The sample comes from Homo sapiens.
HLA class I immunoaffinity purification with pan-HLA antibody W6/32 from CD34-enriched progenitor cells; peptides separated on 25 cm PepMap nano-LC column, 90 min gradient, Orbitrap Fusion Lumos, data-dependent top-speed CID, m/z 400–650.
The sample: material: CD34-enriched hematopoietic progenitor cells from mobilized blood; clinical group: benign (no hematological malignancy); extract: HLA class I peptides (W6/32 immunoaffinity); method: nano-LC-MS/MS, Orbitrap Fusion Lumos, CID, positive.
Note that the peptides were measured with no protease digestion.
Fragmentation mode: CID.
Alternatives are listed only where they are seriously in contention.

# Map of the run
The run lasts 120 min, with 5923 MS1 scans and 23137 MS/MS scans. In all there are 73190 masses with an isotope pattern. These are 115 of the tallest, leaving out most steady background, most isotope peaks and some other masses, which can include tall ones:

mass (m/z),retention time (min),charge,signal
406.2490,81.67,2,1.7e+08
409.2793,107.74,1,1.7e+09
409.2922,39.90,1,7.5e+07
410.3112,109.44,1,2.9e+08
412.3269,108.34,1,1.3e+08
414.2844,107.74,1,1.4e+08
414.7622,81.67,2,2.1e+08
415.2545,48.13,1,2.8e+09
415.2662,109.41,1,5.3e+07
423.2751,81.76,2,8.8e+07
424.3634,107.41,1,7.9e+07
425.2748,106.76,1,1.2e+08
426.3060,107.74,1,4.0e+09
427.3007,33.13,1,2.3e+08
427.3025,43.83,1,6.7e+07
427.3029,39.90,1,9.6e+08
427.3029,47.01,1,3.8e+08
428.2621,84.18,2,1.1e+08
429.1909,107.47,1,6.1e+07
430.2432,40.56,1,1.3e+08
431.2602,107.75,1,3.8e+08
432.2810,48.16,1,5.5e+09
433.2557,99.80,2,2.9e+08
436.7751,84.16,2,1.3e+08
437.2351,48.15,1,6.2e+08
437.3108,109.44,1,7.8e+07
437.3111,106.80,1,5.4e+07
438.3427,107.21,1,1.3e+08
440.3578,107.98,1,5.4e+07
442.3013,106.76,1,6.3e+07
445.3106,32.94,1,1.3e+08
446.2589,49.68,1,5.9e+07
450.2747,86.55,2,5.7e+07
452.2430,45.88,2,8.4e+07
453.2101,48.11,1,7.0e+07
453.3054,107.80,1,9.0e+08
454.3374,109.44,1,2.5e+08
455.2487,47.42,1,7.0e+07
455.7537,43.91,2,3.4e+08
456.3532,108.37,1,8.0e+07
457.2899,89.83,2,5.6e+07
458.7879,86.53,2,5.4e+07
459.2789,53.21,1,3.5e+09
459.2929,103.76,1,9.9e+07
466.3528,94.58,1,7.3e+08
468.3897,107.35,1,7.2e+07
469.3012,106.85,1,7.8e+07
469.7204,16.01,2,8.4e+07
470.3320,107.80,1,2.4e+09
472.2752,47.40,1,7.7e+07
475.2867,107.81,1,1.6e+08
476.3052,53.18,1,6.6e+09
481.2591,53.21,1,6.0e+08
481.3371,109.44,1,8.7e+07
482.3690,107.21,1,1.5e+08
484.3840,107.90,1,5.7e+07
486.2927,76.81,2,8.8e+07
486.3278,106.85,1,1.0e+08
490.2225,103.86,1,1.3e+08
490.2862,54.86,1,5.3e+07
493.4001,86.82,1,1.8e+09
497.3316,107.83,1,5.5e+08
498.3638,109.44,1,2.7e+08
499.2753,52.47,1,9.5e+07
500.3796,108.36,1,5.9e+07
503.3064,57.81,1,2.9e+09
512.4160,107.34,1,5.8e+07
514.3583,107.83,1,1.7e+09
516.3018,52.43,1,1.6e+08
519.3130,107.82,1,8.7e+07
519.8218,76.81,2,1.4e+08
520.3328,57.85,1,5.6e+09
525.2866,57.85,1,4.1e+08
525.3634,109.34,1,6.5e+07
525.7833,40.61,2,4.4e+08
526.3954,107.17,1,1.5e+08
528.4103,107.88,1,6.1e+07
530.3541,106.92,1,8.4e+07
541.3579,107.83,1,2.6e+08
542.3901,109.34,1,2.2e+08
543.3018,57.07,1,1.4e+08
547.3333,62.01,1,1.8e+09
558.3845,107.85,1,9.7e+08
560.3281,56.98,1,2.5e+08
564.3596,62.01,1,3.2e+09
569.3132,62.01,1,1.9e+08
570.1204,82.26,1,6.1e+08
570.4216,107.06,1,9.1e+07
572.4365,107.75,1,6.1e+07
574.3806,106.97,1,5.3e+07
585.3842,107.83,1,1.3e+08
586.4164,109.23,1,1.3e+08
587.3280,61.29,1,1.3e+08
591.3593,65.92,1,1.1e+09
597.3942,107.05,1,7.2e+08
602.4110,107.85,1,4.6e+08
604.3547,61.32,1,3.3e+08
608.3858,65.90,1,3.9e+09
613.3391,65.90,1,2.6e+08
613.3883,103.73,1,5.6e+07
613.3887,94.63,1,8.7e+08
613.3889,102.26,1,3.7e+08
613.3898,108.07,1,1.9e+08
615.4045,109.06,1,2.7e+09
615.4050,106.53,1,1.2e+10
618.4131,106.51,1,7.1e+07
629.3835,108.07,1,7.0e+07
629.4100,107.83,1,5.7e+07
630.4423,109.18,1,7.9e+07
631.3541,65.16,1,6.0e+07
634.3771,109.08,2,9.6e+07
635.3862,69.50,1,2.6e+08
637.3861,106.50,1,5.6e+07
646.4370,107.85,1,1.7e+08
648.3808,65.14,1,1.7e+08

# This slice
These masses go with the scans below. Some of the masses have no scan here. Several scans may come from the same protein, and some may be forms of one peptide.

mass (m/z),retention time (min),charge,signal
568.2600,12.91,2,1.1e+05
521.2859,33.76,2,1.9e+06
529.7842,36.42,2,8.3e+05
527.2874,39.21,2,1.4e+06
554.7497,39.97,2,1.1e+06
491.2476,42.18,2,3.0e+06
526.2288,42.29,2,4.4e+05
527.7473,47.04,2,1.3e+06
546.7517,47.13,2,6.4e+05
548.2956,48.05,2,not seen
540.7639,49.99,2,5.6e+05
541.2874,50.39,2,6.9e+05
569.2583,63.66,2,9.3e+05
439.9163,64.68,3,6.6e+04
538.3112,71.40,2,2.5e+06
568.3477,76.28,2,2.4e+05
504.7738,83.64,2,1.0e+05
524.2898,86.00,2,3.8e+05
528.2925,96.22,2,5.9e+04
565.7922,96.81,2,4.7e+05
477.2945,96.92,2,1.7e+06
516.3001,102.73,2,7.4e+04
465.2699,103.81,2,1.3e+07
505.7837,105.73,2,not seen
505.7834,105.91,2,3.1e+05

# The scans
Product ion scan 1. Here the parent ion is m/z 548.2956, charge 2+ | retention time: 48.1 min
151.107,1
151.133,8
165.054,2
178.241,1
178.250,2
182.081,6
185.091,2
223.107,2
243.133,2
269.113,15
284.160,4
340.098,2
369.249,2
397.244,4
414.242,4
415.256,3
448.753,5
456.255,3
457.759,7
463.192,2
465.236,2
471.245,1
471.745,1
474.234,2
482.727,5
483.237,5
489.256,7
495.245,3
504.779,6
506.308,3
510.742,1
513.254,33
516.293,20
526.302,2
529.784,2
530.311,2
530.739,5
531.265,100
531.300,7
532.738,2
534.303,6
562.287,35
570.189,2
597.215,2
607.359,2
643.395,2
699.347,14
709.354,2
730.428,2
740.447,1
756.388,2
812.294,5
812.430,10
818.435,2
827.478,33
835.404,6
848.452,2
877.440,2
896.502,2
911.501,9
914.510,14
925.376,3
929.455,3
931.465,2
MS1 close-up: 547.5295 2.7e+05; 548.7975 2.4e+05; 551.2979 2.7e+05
Sequence: SPVIHPPVSY, 99%
From: V-type proton ATPase subunit S1 (ATP6AP1, Q15904)
Fragment annotation:
182.081 → y1
185.091 → b2
269.113 → y2
284.160 → b3
369.249 → a4
397.244 → b4
414.242 → b8^2
448.753 → b9-18^2
456.255 → y8^2
457.759 → b9^2
465.236 → y4
504.779 → y9^2
506.308 → a5
516.293 → b5-18
534.303 → b5
562.287 → y5
699.347 → y6
812.430 → y7
827.478 → b8
896.502 → b9-18
911.501 → y8
914.510 → b9

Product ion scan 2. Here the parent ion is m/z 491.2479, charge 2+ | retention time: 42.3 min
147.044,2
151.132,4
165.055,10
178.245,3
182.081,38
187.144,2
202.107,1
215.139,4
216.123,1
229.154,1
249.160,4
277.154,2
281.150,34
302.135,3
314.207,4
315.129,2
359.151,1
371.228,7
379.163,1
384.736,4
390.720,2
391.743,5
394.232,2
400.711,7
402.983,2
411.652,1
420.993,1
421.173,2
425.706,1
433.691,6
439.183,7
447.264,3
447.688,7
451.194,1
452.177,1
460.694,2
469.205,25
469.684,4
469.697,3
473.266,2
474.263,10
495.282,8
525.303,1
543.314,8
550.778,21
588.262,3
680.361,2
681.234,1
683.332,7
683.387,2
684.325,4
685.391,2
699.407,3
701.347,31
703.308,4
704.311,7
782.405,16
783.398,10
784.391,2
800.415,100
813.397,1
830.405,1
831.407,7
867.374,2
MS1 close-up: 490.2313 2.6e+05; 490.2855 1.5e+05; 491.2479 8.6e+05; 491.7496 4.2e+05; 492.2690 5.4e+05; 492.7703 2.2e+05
Sequence: TAEGQTIVY, 99%
From: Nuclear transcription factor Y subunit alpha (NFYA, P23511)
Fragment annotation:
182.081 → y1
187.144 → int TI-28
215.139 → int TI
281.150 → y2
302.135 → b3
314.207 → int TIV
315.129 → int EGQ
394.232 → y3
469.205 → b5-18
495.282 → y4
588.262 → b6
680.361 → y6
683.332 → b7-18
684.325 → b7-17
701.347 → b7
782.405 → b8-18
800.415 → b8

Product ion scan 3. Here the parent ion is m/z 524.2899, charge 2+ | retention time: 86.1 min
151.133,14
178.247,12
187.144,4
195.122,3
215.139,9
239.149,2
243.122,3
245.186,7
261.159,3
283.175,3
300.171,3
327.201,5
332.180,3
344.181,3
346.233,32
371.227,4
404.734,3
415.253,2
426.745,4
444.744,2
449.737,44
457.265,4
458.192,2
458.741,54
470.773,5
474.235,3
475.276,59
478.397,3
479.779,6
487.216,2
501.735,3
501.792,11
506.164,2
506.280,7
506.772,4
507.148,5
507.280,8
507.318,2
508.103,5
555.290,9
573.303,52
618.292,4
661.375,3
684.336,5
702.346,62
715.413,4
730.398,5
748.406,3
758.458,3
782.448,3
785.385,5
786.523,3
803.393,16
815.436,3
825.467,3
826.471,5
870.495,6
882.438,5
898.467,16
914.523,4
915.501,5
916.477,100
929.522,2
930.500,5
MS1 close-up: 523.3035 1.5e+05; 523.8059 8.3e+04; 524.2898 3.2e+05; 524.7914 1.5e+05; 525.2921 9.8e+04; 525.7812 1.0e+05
Sequence: WLSSVETLL, 99%
From: HAUS augmin-like complex subunit 5 (HAUS5, O94927)
Fragment annotation:
187.144 → int TL-28
215.139 → int TL
245.186 → y2
300.171 → b2
344.181 → int ETL
346.233 → y3
457.265 → y4-18
474.235 → b4
475.276 → y4
555.290 → b5-18
573.303 → b5
661.375 → y6
684.336 → b6-18
702.346 → b6
730.398 → y7-18
748.406 → y7
785.385 → b7-18
803.393 → b7
898.467 → b8-18
916.477 → b8

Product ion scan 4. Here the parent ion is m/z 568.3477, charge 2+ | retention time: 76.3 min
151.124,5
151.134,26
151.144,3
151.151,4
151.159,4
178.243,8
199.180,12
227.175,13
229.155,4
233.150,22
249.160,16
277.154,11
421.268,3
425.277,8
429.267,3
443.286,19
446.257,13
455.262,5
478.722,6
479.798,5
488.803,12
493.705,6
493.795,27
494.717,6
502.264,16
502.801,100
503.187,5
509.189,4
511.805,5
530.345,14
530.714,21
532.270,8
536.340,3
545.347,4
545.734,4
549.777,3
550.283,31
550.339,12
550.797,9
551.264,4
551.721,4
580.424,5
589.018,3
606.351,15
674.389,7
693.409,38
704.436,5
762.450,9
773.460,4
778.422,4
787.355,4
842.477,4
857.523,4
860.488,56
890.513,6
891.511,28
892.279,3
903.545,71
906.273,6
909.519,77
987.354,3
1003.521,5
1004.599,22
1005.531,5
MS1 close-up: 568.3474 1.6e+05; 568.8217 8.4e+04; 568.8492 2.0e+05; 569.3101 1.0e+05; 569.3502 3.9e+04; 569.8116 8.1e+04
Sequence: ILFRYPLTI, 99%
From: Carbonic anhydrase-related protein (CA8, P35219)
Fragment annotation:
199.180 → a2
227.175 → b2
233.150 → y2
425.277 → y4-18
443.286 → y4
446.257 → y7-18^2
455.262 → y7^2
493.795 → b8-18^2
502.801 → b8^2
511.805 → y8^2
530.345 → b4
606.351 → y5
693.409 → b5
762.450 → y6
891.511 → y7-18
903.545 → b7
909.519 → y7
1004.599 → b8
Likely interfering peptide: YLSVKIWDL (2+, m/z 568.82): b2 277.154, y5 674.389, b6 704.436, y6 773.460, y7 860.488, b7 890.513

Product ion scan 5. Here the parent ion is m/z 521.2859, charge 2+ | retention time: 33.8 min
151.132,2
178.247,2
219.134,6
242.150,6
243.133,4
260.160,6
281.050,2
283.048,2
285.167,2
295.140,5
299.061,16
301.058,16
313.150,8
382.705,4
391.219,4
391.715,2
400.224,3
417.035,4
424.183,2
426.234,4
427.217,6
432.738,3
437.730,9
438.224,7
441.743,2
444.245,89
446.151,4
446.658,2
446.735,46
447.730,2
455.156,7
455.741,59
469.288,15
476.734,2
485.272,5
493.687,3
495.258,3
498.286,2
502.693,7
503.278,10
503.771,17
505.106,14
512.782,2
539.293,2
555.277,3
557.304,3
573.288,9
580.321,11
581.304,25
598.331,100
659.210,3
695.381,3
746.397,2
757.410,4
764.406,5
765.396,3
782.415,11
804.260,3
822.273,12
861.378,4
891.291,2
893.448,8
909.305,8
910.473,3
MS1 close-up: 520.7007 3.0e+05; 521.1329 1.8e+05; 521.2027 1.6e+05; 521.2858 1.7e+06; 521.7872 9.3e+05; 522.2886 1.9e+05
Sequence: QRLAEPSQL, 99%
From: Junction plakoglobin (JUP, P14923)
Fragment annotation:
242.150 → y2-18
243.133 → y2-17
260.160 → y2
285.167 → b2
295.140 → int PSQ-18
313.150 → int PSQ
382.705 → b7-18^2
391.715 → b7^2
426.234 → y4-18
427.217 → y4-17
444.245 → y4
446.735 → b8-18^2
455.741 → b8^2
469.288 → b4
555.277 → y5-18
573.288 → y5
580.321 → b5-18
581.304 → b5-17
598.331 → b5
695.381 → b6
757.410 → y7
764.406 → b7-18
765.396 → b7-17
782.415 → b7
893.448 → b8-17
910.473 → b8

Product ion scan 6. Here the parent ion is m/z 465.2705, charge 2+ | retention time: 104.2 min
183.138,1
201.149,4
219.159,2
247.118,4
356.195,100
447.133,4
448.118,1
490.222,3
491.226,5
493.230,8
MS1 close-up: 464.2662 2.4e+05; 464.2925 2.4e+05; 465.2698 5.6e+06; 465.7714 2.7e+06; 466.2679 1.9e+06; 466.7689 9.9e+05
Sequence: no confident match

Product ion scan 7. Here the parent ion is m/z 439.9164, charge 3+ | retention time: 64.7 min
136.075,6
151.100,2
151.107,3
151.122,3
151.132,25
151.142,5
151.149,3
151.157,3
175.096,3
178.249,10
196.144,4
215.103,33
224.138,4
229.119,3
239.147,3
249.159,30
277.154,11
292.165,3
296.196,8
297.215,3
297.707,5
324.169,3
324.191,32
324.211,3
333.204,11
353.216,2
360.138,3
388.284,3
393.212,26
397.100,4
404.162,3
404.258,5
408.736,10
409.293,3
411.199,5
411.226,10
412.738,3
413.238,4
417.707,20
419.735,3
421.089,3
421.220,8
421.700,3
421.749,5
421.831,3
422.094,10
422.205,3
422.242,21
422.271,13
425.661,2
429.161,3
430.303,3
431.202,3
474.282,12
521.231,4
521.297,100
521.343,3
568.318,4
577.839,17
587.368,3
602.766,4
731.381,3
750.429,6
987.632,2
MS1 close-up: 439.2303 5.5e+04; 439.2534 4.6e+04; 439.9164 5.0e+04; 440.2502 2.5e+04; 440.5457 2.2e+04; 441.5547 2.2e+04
Sequence: YLYKYLWRL, 99%
From: Small subunit processome component 20 homolog (UTP20, O75691)
Fragment annotation:
136.075 → Imm-Y
249.159 → a2
277.154 → b2
422.205 → b3-18
474.282 → y3
521.297 → y7^2
568.318 → b4
577.839 → y8^2
587.368 → y4
731.381 → b5
750.429 → y5

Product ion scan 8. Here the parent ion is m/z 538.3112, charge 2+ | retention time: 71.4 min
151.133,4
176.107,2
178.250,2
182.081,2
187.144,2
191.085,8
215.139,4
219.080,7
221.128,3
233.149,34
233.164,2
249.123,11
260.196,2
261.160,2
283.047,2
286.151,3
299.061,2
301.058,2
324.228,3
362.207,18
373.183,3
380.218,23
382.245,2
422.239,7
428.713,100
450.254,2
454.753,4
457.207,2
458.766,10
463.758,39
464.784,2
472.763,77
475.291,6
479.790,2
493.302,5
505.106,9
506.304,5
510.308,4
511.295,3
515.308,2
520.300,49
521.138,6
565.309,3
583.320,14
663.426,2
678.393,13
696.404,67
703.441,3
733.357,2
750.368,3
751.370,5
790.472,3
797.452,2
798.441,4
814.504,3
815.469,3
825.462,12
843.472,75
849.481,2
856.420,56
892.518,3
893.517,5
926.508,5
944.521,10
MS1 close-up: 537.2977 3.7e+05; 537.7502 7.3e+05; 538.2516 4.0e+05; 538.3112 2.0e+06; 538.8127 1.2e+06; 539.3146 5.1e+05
Sequence: ERSPLLFTL, 99%
From: Tetratricopeptide repeat protein 27 (TTC27, Q6P3X3)
Fragment annotation:
215.139 → y2-18
221.128 → int FT-28
233.149 → y2
233.164 → int LF-28
249.123 → int FT
261.160 → int LF
286.151 → b2
324.228 → int PLL
362.207 → y3-18
373.183 → b3
380.218 → y3
422.239 → b7^2
463.758 → b8-18^2
464.784 → y8-18^2
472.763 → b8^2
475.291 → y4-18
493.302 → y4
565.309 → b5-18
583.320 → b5
678.393 → b6-18
696.404 → b6
703.441 → y6
790.472 → y7
825.462 → b7-18
843.472 → b7
926.508 → b8-18
944.521 → b8

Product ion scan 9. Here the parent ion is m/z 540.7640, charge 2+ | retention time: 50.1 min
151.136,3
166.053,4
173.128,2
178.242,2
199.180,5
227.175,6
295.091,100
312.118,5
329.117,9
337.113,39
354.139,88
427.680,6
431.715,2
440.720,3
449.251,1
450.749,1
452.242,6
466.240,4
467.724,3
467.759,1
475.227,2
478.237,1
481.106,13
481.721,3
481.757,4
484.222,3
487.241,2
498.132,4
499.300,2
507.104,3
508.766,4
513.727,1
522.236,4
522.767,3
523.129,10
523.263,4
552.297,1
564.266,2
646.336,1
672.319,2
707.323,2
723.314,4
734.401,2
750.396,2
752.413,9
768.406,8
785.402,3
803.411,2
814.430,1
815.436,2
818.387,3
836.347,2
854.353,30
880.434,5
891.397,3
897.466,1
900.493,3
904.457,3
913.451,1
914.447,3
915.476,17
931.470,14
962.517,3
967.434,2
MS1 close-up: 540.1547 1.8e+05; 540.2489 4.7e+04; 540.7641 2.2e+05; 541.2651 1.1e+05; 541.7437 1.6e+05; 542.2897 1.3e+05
Sequence: ILMGHSLYM(ox), 99%
From: Protein TALPID3 (KIAA0586, Q9BVV6)
Fragment annotation:
166.053 → y1
199.180 → a2
227.175 → b2
329.117 → y2
427.680 → y7^2
484.222 → y8^2
508.766 → parent-64^2
552.297 → b5
723.314 → y6
734.401 → b7-18
752.413 → b7
836.347 → y7-18
854.353 → y7
897.466 → b8-18
915.476 → b8
967.434 → y8

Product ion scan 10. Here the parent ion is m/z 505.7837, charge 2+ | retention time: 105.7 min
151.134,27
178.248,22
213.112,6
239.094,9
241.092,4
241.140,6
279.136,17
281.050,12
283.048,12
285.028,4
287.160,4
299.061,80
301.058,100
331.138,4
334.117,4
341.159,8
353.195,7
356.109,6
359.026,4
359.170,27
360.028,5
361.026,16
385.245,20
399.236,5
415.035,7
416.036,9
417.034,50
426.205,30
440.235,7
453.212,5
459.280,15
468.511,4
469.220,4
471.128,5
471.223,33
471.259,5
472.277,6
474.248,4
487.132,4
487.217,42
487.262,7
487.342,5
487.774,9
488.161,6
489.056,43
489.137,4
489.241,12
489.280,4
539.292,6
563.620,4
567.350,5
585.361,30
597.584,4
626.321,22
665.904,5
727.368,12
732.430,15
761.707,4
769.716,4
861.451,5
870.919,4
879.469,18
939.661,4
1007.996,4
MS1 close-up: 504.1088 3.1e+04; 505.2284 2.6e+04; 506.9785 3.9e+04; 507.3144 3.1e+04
Sequence: GLLTSLFM(ox)L, 99%
From: V-type proton ATPase subunit S1 (ATP6AP1, Q15904)
Fragment annotation:
279.136 → y2
385.245 → b4
426.205 → y3
472.277 → b5
539.292 → y4
567.350 → b6-18
585.361 → b6
626.321 → y5
727.368 → y6
732.430 → b7
861.451 → b8-18
879.469 → b8

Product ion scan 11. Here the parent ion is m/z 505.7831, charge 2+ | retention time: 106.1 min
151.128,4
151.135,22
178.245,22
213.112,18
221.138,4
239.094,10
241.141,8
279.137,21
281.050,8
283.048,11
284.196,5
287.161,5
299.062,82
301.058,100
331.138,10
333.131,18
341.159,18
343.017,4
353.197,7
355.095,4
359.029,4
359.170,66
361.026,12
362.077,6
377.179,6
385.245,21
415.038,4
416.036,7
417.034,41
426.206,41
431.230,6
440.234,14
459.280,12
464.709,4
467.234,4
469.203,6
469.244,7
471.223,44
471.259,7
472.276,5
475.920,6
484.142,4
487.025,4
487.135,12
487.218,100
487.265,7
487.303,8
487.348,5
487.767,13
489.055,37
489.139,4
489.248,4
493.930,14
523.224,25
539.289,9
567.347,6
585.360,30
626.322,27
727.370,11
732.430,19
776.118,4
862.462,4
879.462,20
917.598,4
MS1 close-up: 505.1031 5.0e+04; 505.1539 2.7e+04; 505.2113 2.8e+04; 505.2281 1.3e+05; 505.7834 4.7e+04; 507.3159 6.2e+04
The same precursor as scan 10 and at about the same time. The peaks in common include scan 10's b6, b7, b8, y2, y3, y4, y5 and y6.
Sequence: GLLTSLFM(ox)L, 99%
From: V-type proton ATPase subunit S1 (ATP6AP1, Q15904)
Fragment annotation:
279.137 → y2
284.196 → b3
385.245 → b4
426.206 → y3
472.276 → b5
539.289 → y4
567.347 → b6-18
585.360 → b6
626.322 → y5
727.370 → y6
732.430 → b7
879.462 → b8

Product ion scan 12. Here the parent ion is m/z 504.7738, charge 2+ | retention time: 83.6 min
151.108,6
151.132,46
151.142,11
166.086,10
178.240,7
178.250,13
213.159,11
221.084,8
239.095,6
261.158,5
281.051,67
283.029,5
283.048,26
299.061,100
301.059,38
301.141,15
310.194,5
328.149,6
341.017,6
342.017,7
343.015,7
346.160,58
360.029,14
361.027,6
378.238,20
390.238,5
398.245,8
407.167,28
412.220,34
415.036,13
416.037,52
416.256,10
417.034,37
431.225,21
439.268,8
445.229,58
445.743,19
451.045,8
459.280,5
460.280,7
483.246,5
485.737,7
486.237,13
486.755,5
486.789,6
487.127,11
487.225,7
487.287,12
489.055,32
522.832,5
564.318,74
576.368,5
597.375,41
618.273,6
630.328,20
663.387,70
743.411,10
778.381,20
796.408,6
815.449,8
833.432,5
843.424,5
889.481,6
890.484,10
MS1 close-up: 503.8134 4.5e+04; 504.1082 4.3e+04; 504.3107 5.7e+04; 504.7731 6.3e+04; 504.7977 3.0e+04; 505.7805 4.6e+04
Sequence: VLFGFVPET, 99%
From: Neutrophil cytosol factor 2 (NCF2, P19878)
Fragment annotation:
213.159 → b2
328.149 → y3-18
346.160 → y3
445.229 → y4
564.318 → b5
663.387 → b6
778.381 → y7-18
889.481 → b8

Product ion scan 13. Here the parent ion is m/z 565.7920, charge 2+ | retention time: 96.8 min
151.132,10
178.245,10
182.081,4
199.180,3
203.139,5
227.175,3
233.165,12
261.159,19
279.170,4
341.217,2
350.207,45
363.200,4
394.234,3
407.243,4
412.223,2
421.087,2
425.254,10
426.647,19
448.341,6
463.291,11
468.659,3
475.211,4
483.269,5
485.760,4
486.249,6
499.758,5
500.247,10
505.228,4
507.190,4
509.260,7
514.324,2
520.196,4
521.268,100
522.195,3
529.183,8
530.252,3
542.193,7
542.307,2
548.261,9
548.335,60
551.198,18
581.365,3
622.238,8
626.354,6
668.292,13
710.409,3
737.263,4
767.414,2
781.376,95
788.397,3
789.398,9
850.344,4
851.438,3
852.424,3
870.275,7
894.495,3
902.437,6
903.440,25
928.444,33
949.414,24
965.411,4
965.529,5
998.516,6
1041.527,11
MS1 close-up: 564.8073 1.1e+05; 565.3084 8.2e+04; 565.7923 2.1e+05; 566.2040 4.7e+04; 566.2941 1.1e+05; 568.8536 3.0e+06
Sequence: FLDEYIFLA, 99%
From: ATP-dependent RNA helicase DDX3X (DDX3X, O00571) (or a close relative)
Fragment annotation:
203.139 → y2
233.165 → a2
261.159 → b2
350.207 → y3
463.291 → y4
505.228 → b4
626.354 → y5
668.292 → b5
781.376 → b6
928.444 → b7
1041.527 → b8

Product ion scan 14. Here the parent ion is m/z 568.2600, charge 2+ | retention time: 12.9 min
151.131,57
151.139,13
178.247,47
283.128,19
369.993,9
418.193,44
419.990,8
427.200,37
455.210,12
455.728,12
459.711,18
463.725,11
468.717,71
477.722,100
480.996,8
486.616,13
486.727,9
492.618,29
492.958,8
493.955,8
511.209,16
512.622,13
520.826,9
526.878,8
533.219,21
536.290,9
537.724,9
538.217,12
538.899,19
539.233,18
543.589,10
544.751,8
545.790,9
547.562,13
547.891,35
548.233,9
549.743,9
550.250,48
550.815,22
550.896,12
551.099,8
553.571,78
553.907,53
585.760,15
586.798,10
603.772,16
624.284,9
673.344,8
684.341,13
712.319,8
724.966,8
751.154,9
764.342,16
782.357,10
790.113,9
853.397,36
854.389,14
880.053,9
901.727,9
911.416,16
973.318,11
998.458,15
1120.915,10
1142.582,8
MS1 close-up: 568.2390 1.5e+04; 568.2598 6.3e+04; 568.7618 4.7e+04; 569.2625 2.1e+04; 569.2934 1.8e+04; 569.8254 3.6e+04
Sequence: HSRNEGTATY, 99%
From: Junction plakoglobin (JUP, P14923)
Fragment annotation:
283.128 → y2
418.193 → b8-18^2
427.200 → b8^2
455.210 → y4
468.717 → b9-18^2
477.722 → b9^2
624.284 → b5
764.342 → b7-18
782.357 → b7
853.397 → b8
911.416 → y8
998.458 → y9

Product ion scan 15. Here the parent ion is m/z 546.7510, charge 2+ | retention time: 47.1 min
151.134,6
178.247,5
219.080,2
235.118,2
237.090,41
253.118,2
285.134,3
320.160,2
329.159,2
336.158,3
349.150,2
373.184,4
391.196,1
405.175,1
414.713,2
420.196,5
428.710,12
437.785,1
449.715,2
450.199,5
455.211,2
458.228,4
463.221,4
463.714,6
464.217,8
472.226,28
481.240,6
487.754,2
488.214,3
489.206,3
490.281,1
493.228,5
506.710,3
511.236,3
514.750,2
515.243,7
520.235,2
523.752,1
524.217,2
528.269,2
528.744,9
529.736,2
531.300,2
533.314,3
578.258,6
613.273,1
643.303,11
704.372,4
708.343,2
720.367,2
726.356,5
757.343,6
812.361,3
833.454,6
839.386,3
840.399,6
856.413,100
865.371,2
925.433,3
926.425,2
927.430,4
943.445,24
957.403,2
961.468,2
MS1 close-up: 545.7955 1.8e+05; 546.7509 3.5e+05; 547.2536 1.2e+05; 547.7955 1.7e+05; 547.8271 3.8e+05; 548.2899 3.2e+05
Sequence: FHMVQNVSM, 99%
From: Plexin-D1 (PLXND1, Q9Y4D7)
Fragment annotation:
219.080 → y2-18
237.090 → y2
285.134 → b2
336.158 → y3
420.196 → b7-17^2
428.710 → b7^2
450.199 → y4
463.221 → b8-18^2
463.714 → b8-17^2
464.217 → y8-18^2
472.226 → b8^2
515.243 → b4
578.258 → y5
643.303 → b5
757.343 → b6
839.386 → b7-17
856.413 → b7
925.433 → b8-18
926.425 → b8-17
943.445 → b8

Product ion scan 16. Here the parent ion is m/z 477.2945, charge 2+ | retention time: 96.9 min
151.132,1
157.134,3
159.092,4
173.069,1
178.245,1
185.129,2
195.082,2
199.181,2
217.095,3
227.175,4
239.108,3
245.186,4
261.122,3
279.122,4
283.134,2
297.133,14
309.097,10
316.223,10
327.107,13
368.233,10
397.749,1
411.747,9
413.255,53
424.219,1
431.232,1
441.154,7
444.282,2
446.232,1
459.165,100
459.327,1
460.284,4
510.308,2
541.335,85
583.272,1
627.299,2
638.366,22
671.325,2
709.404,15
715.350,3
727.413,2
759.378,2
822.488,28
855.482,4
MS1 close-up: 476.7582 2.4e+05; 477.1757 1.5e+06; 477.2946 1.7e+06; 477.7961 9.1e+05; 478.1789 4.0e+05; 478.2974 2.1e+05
Sequence: LLWPGAALL, 99%
From: Linker for activation of T-cells family member 2 (LAT2, Q9GZY6)
Fragment annotation:
157.134 → int AL-28
159.092 → Imm-W
185.129 → int AL
199.181 → a2
227.175 → b2
245.186 → y2
316.223 → y3
413.255 → b3
444.282 → y5
510.308 → b4
541.335 → y6
638.366 → b6
709.404 → b7
727.413 → y7
822.488 → b8

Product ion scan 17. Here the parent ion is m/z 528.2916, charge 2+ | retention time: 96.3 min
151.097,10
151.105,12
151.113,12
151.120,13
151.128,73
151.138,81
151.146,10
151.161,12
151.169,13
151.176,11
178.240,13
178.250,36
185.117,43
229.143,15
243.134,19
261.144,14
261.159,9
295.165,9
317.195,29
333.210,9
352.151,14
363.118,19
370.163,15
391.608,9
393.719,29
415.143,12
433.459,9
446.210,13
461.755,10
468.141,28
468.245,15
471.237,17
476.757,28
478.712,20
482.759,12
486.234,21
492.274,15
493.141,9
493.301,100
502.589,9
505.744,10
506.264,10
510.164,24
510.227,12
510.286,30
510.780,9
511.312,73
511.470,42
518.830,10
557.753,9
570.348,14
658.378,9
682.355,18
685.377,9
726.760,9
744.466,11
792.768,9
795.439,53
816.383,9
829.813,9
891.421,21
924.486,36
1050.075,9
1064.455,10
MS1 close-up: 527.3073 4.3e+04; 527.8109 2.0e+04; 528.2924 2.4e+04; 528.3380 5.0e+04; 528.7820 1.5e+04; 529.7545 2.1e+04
Sequence: ALWDPVIEL, 90%
From: Small subunit processome component 20 homolog (UTP20, O75691)
Fragment annotation:
243.134 → y2-18
261.144 → y2
486.234 → b4
570.348 → y5
682.355 → b6
685.377 → y6
795.439 → b7
924.486 → b8

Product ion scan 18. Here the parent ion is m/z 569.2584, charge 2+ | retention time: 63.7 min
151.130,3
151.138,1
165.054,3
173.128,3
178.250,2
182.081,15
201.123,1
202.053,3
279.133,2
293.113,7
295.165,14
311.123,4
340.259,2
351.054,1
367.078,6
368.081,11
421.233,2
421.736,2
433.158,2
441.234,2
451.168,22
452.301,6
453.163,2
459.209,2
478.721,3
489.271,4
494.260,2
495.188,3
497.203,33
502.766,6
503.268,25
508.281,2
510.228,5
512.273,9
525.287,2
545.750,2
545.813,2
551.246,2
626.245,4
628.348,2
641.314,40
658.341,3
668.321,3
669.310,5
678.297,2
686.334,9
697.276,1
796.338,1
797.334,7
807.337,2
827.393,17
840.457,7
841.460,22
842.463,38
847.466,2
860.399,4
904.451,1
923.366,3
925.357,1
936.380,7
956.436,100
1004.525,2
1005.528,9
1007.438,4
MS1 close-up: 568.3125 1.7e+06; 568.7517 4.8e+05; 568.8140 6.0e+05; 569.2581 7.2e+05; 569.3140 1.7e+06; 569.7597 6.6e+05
Sequence: LPTEAEWEY, 99%
From: Formylglycine-generating enzyme (SUMF1, Q8NBK3)
Fragment annotation:
182.081 → y1
293.113 → y2-18
311.123 → y2
441.234 → b4
494.260 → b5-18
497.203 → y3
512.273 → b5
626.245 → y4
641.314 → b6
697.276 → y5
827.393 → b7
956.436 → b8

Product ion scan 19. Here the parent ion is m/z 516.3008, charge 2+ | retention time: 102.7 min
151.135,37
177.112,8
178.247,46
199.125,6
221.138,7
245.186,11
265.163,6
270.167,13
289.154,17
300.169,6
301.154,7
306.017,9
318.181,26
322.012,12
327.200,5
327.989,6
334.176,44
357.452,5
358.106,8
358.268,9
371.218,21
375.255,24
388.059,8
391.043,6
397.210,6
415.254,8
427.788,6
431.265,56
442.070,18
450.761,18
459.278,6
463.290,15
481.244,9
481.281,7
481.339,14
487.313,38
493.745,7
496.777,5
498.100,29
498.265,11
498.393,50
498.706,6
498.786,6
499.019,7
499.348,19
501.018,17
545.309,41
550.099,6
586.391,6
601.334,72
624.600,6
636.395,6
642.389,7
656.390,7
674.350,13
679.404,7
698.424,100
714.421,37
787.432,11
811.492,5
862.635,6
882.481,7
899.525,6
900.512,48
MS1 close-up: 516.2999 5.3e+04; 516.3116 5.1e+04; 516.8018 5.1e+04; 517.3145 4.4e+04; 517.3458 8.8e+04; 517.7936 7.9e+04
Sequence: GLYPGLIWL, 99%
From: Interferon regulatory factor 6 (IRF6, O14896)
Fragment annotation:
300.169 → y2-18
318.181 → y2
334.176 → b3
431.265 → y3
601.334 → b6
698.424 → y6
714.421 → b7
882.481 → b8-18
Likely interfering peptide: FLNGLEILL (2+, m/z 516.31): y2 245.186, y3 358.268, y4 487.313, b5 545.309, b6 674.350, b7 787.432, b8 900.512

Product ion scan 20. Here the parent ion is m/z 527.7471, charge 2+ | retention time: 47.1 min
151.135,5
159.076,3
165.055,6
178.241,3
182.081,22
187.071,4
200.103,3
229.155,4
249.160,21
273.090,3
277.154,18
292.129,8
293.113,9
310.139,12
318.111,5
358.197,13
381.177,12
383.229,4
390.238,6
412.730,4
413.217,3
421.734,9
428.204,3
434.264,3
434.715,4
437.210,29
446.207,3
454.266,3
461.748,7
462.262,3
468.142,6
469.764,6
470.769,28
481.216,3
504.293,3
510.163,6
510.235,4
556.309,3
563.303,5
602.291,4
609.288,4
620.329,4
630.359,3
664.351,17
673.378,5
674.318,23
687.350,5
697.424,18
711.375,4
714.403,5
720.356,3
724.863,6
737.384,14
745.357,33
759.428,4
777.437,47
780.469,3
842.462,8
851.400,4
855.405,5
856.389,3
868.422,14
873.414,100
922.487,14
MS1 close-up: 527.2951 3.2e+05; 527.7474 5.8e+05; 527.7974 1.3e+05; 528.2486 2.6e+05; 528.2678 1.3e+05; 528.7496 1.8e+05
Sequence: DAMKDLAQY, 99%
From: Guanine nucleotide exchange factor VAV3 (VAV3, Q9UKW4)
Fragment annotation:
159.076 → a2
182.081 → y1
187.071 → b2
200.103 → int AQ
292.129 → y2-18
293.113 → y2-17
310.139 → y2
318.111 → b3
381.177 → y3
434.715 → y7^2
437.210 → b8^2
446.207 → b4
609.288 → y5
674.318 → b6
720.356 → y6-17
737.384 → y6
745.357 → b7
851.400 → y7-17
855.405 → b8-18
856.389 → b8-17
868.422 → y7
873.414 → b8
Likely interfering peptide: YLLTESSKL (2+, m/z 527.30): b2 277.154, b3 390.238, y4 434.264, y5 563.303, b5 620.329, y6 664.351, y7 777.437, b8 922.487

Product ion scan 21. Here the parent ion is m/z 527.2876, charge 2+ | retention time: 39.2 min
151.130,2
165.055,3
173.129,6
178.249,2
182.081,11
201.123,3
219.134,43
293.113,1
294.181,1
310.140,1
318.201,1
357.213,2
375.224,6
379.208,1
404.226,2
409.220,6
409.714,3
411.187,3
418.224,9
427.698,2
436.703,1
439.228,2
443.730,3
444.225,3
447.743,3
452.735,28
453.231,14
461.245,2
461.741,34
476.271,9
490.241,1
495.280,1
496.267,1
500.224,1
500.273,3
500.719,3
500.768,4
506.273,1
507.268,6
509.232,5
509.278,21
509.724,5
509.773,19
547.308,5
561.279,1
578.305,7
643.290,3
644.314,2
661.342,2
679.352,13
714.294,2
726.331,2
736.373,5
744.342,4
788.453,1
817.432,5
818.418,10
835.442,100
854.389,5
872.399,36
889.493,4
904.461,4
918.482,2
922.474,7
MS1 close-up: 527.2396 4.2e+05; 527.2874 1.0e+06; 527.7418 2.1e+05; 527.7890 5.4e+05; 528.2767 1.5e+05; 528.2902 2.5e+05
Sequence: QHLQATGVSL, 99%
From: Cullin-3 (CUL3, Q13618)
Fragment annotation:
201.123 → y2-18
219.134 → y2
318.201 → y3
357.213 → y4-18
375.224 → y4
379.208 → b3
409.220 → b8-18^2
409.714 → b8-17^2
418.224 → b8^2
452.735 → b9-18^2
453.231 → b9-17^2
461.741 → b9^2
476.271 → y5
490.241 → b4-17
507.268 → b4
547.308 → y6
561.279 → b5-17
578.305 → b5
661.342 → b6-18
679.352 → b6
736.373 → b7
788.453 → y8
817.432 → b8-18
818.418 → b8-17
835.442 → b8
904.461 → b9-18
922.474 → b9
Likely interfering peptide: EPLSSETQY (2+, m/z 527.24): y1 182.081, y2 310.140, y3 411.187, b6 643.290, y6 714.294, b7 744.342, b8 872.399

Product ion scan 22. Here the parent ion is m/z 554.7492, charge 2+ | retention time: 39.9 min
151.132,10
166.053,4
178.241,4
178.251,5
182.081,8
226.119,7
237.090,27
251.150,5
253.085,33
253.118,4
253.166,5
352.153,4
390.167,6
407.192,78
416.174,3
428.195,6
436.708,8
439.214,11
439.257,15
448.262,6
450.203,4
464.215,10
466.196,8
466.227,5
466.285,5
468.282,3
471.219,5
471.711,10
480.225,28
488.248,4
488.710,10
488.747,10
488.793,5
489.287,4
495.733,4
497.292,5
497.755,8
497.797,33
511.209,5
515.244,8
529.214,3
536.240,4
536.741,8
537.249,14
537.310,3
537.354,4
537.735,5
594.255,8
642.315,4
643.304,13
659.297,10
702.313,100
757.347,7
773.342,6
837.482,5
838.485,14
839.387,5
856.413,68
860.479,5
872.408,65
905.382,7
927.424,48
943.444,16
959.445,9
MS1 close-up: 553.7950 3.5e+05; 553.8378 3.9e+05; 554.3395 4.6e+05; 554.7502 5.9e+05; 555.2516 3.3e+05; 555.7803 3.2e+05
Relative to scan 15, the neutral mass is about 16.00 Da heavier. The peaks in common include that scan's b4, b5, b6, b7 and b8. Shifted by that mass: scan 15's y2 to 253.085, y3 to 352.153, y4 to 466.196, y5 to 594.255.
Sequence: FHMVQNVSM(ox), 99%
From: Plexin-D1 (PLXND1, Q9Y4D7)
Fragment annotation:
166.053 → y1
253.085 → y2
352.153 → y3
416.174 → b3
466.196 → y4
515.244 → b4
594.255 → y5
643.304 → b5
757.347 → b6
839.387 → b7-17
856.413 → b7
943.444 → b8

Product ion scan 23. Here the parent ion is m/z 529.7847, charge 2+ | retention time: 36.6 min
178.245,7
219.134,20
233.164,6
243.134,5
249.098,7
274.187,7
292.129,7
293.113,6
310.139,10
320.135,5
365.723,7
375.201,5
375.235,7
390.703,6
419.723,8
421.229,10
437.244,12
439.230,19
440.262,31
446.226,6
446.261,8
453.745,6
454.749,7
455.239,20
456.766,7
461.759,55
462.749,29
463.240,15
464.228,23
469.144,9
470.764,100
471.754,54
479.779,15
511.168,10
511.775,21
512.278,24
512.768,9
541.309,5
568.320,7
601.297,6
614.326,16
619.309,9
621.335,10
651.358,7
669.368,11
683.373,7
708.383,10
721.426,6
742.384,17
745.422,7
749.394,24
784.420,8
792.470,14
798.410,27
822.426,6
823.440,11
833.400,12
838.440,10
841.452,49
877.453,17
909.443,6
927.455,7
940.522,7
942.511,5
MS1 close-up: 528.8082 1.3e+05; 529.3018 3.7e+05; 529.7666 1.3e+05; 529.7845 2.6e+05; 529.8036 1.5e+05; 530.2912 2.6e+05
Sequence: EHAKFLNSL, 90%
From: Protein MCM10 homolog (MCM10, Q7L590)
Fragment annotation:
219.134 → y2
249.098 → b2-18
320.135 → b3-18
446.261 → y4
455.239 → b8-18^2
708.383 → b6-18
721.426 → y6
792.470 → y7
822.426 → b7-18
909.443 → b8-18
927.455 → b8

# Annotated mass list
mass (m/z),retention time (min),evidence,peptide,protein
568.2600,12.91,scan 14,HSRNEGTATY,JUP
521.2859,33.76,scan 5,QRLAEPSQL,JUP
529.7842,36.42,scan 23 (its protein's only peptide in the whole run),EHAKFLNSL,MCM10 (rests on one peptide)
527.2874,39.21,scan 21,QHLQATGVSL,CUL3
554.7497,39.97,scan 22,FHMVQNVSM(ox),PLXND1
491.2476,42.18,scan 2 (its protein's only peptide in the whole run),TAEGQTIVY,NFYA (rests on one peptide)
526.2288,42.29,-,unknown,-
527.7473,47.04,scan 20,DAMKDLAQY,VAV3
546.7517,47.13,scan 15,FHMVQNVSM,PLXND1
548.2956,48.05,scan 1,SPVIHPPVSY,ATP6AP1
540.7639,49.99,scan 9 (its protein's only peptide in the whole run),ILMGHSLYM(ox),KIAA0586 (rests on one peptide)
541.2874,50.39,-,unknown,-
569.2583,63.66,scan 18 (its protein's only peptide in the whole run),LPTEAEWEY,SUMF1 (rests on one peptide)
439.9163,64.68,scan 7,YLYKYLWRL,UTP20
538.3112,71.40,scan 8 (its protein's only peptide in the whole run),ERSPLLFTL,TTC27 (rests on one peptide)
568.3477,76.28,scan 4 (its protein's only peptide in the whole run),ILFRYPLTI,CA8 (rests on one peptide)
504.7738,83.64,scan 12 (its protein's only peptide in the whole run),VLFGFVPET,NCF2 (rests on one peptide)
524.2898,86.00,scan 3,WLSSVETLL,HAUS5
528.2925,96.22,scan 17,ALWDPVIEL,UTP20
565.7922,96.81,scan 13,FLDEYIFLA,DDX3X (or a close relative)
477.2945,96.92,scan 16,LLWPGAALL,LAT2
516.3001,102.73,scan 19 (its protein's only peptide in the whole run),GLYPGLIWL,IRF6 (rests on one peptide)
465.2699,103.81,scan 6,unknown,-
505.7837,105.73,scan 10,GLLTSLFM(ox)L,ATP6AP1
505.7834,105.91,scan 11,GLLTSLFM(ox)L,ATP6AP1

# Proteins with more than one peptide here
- Scans 1, 10 and 11: 2 peptides of V-type proton ATPase subunit S1 (ATP6AP1, Q15904). These scans cover residues 251-260 and 429-437 of its 470 residues.
- Scans 5 and 14: 2 peptides of Junction plakoglobin (JUP, P14923). These scans cover residues 114-122 and 635-644 of its 745 residues.
- Scans 7 and 17: 2 peptides of Small subunit processome component 20 homolog (UTP20, O75691). These scans cover residues 154-162 and 734-742 of its 2785 residues.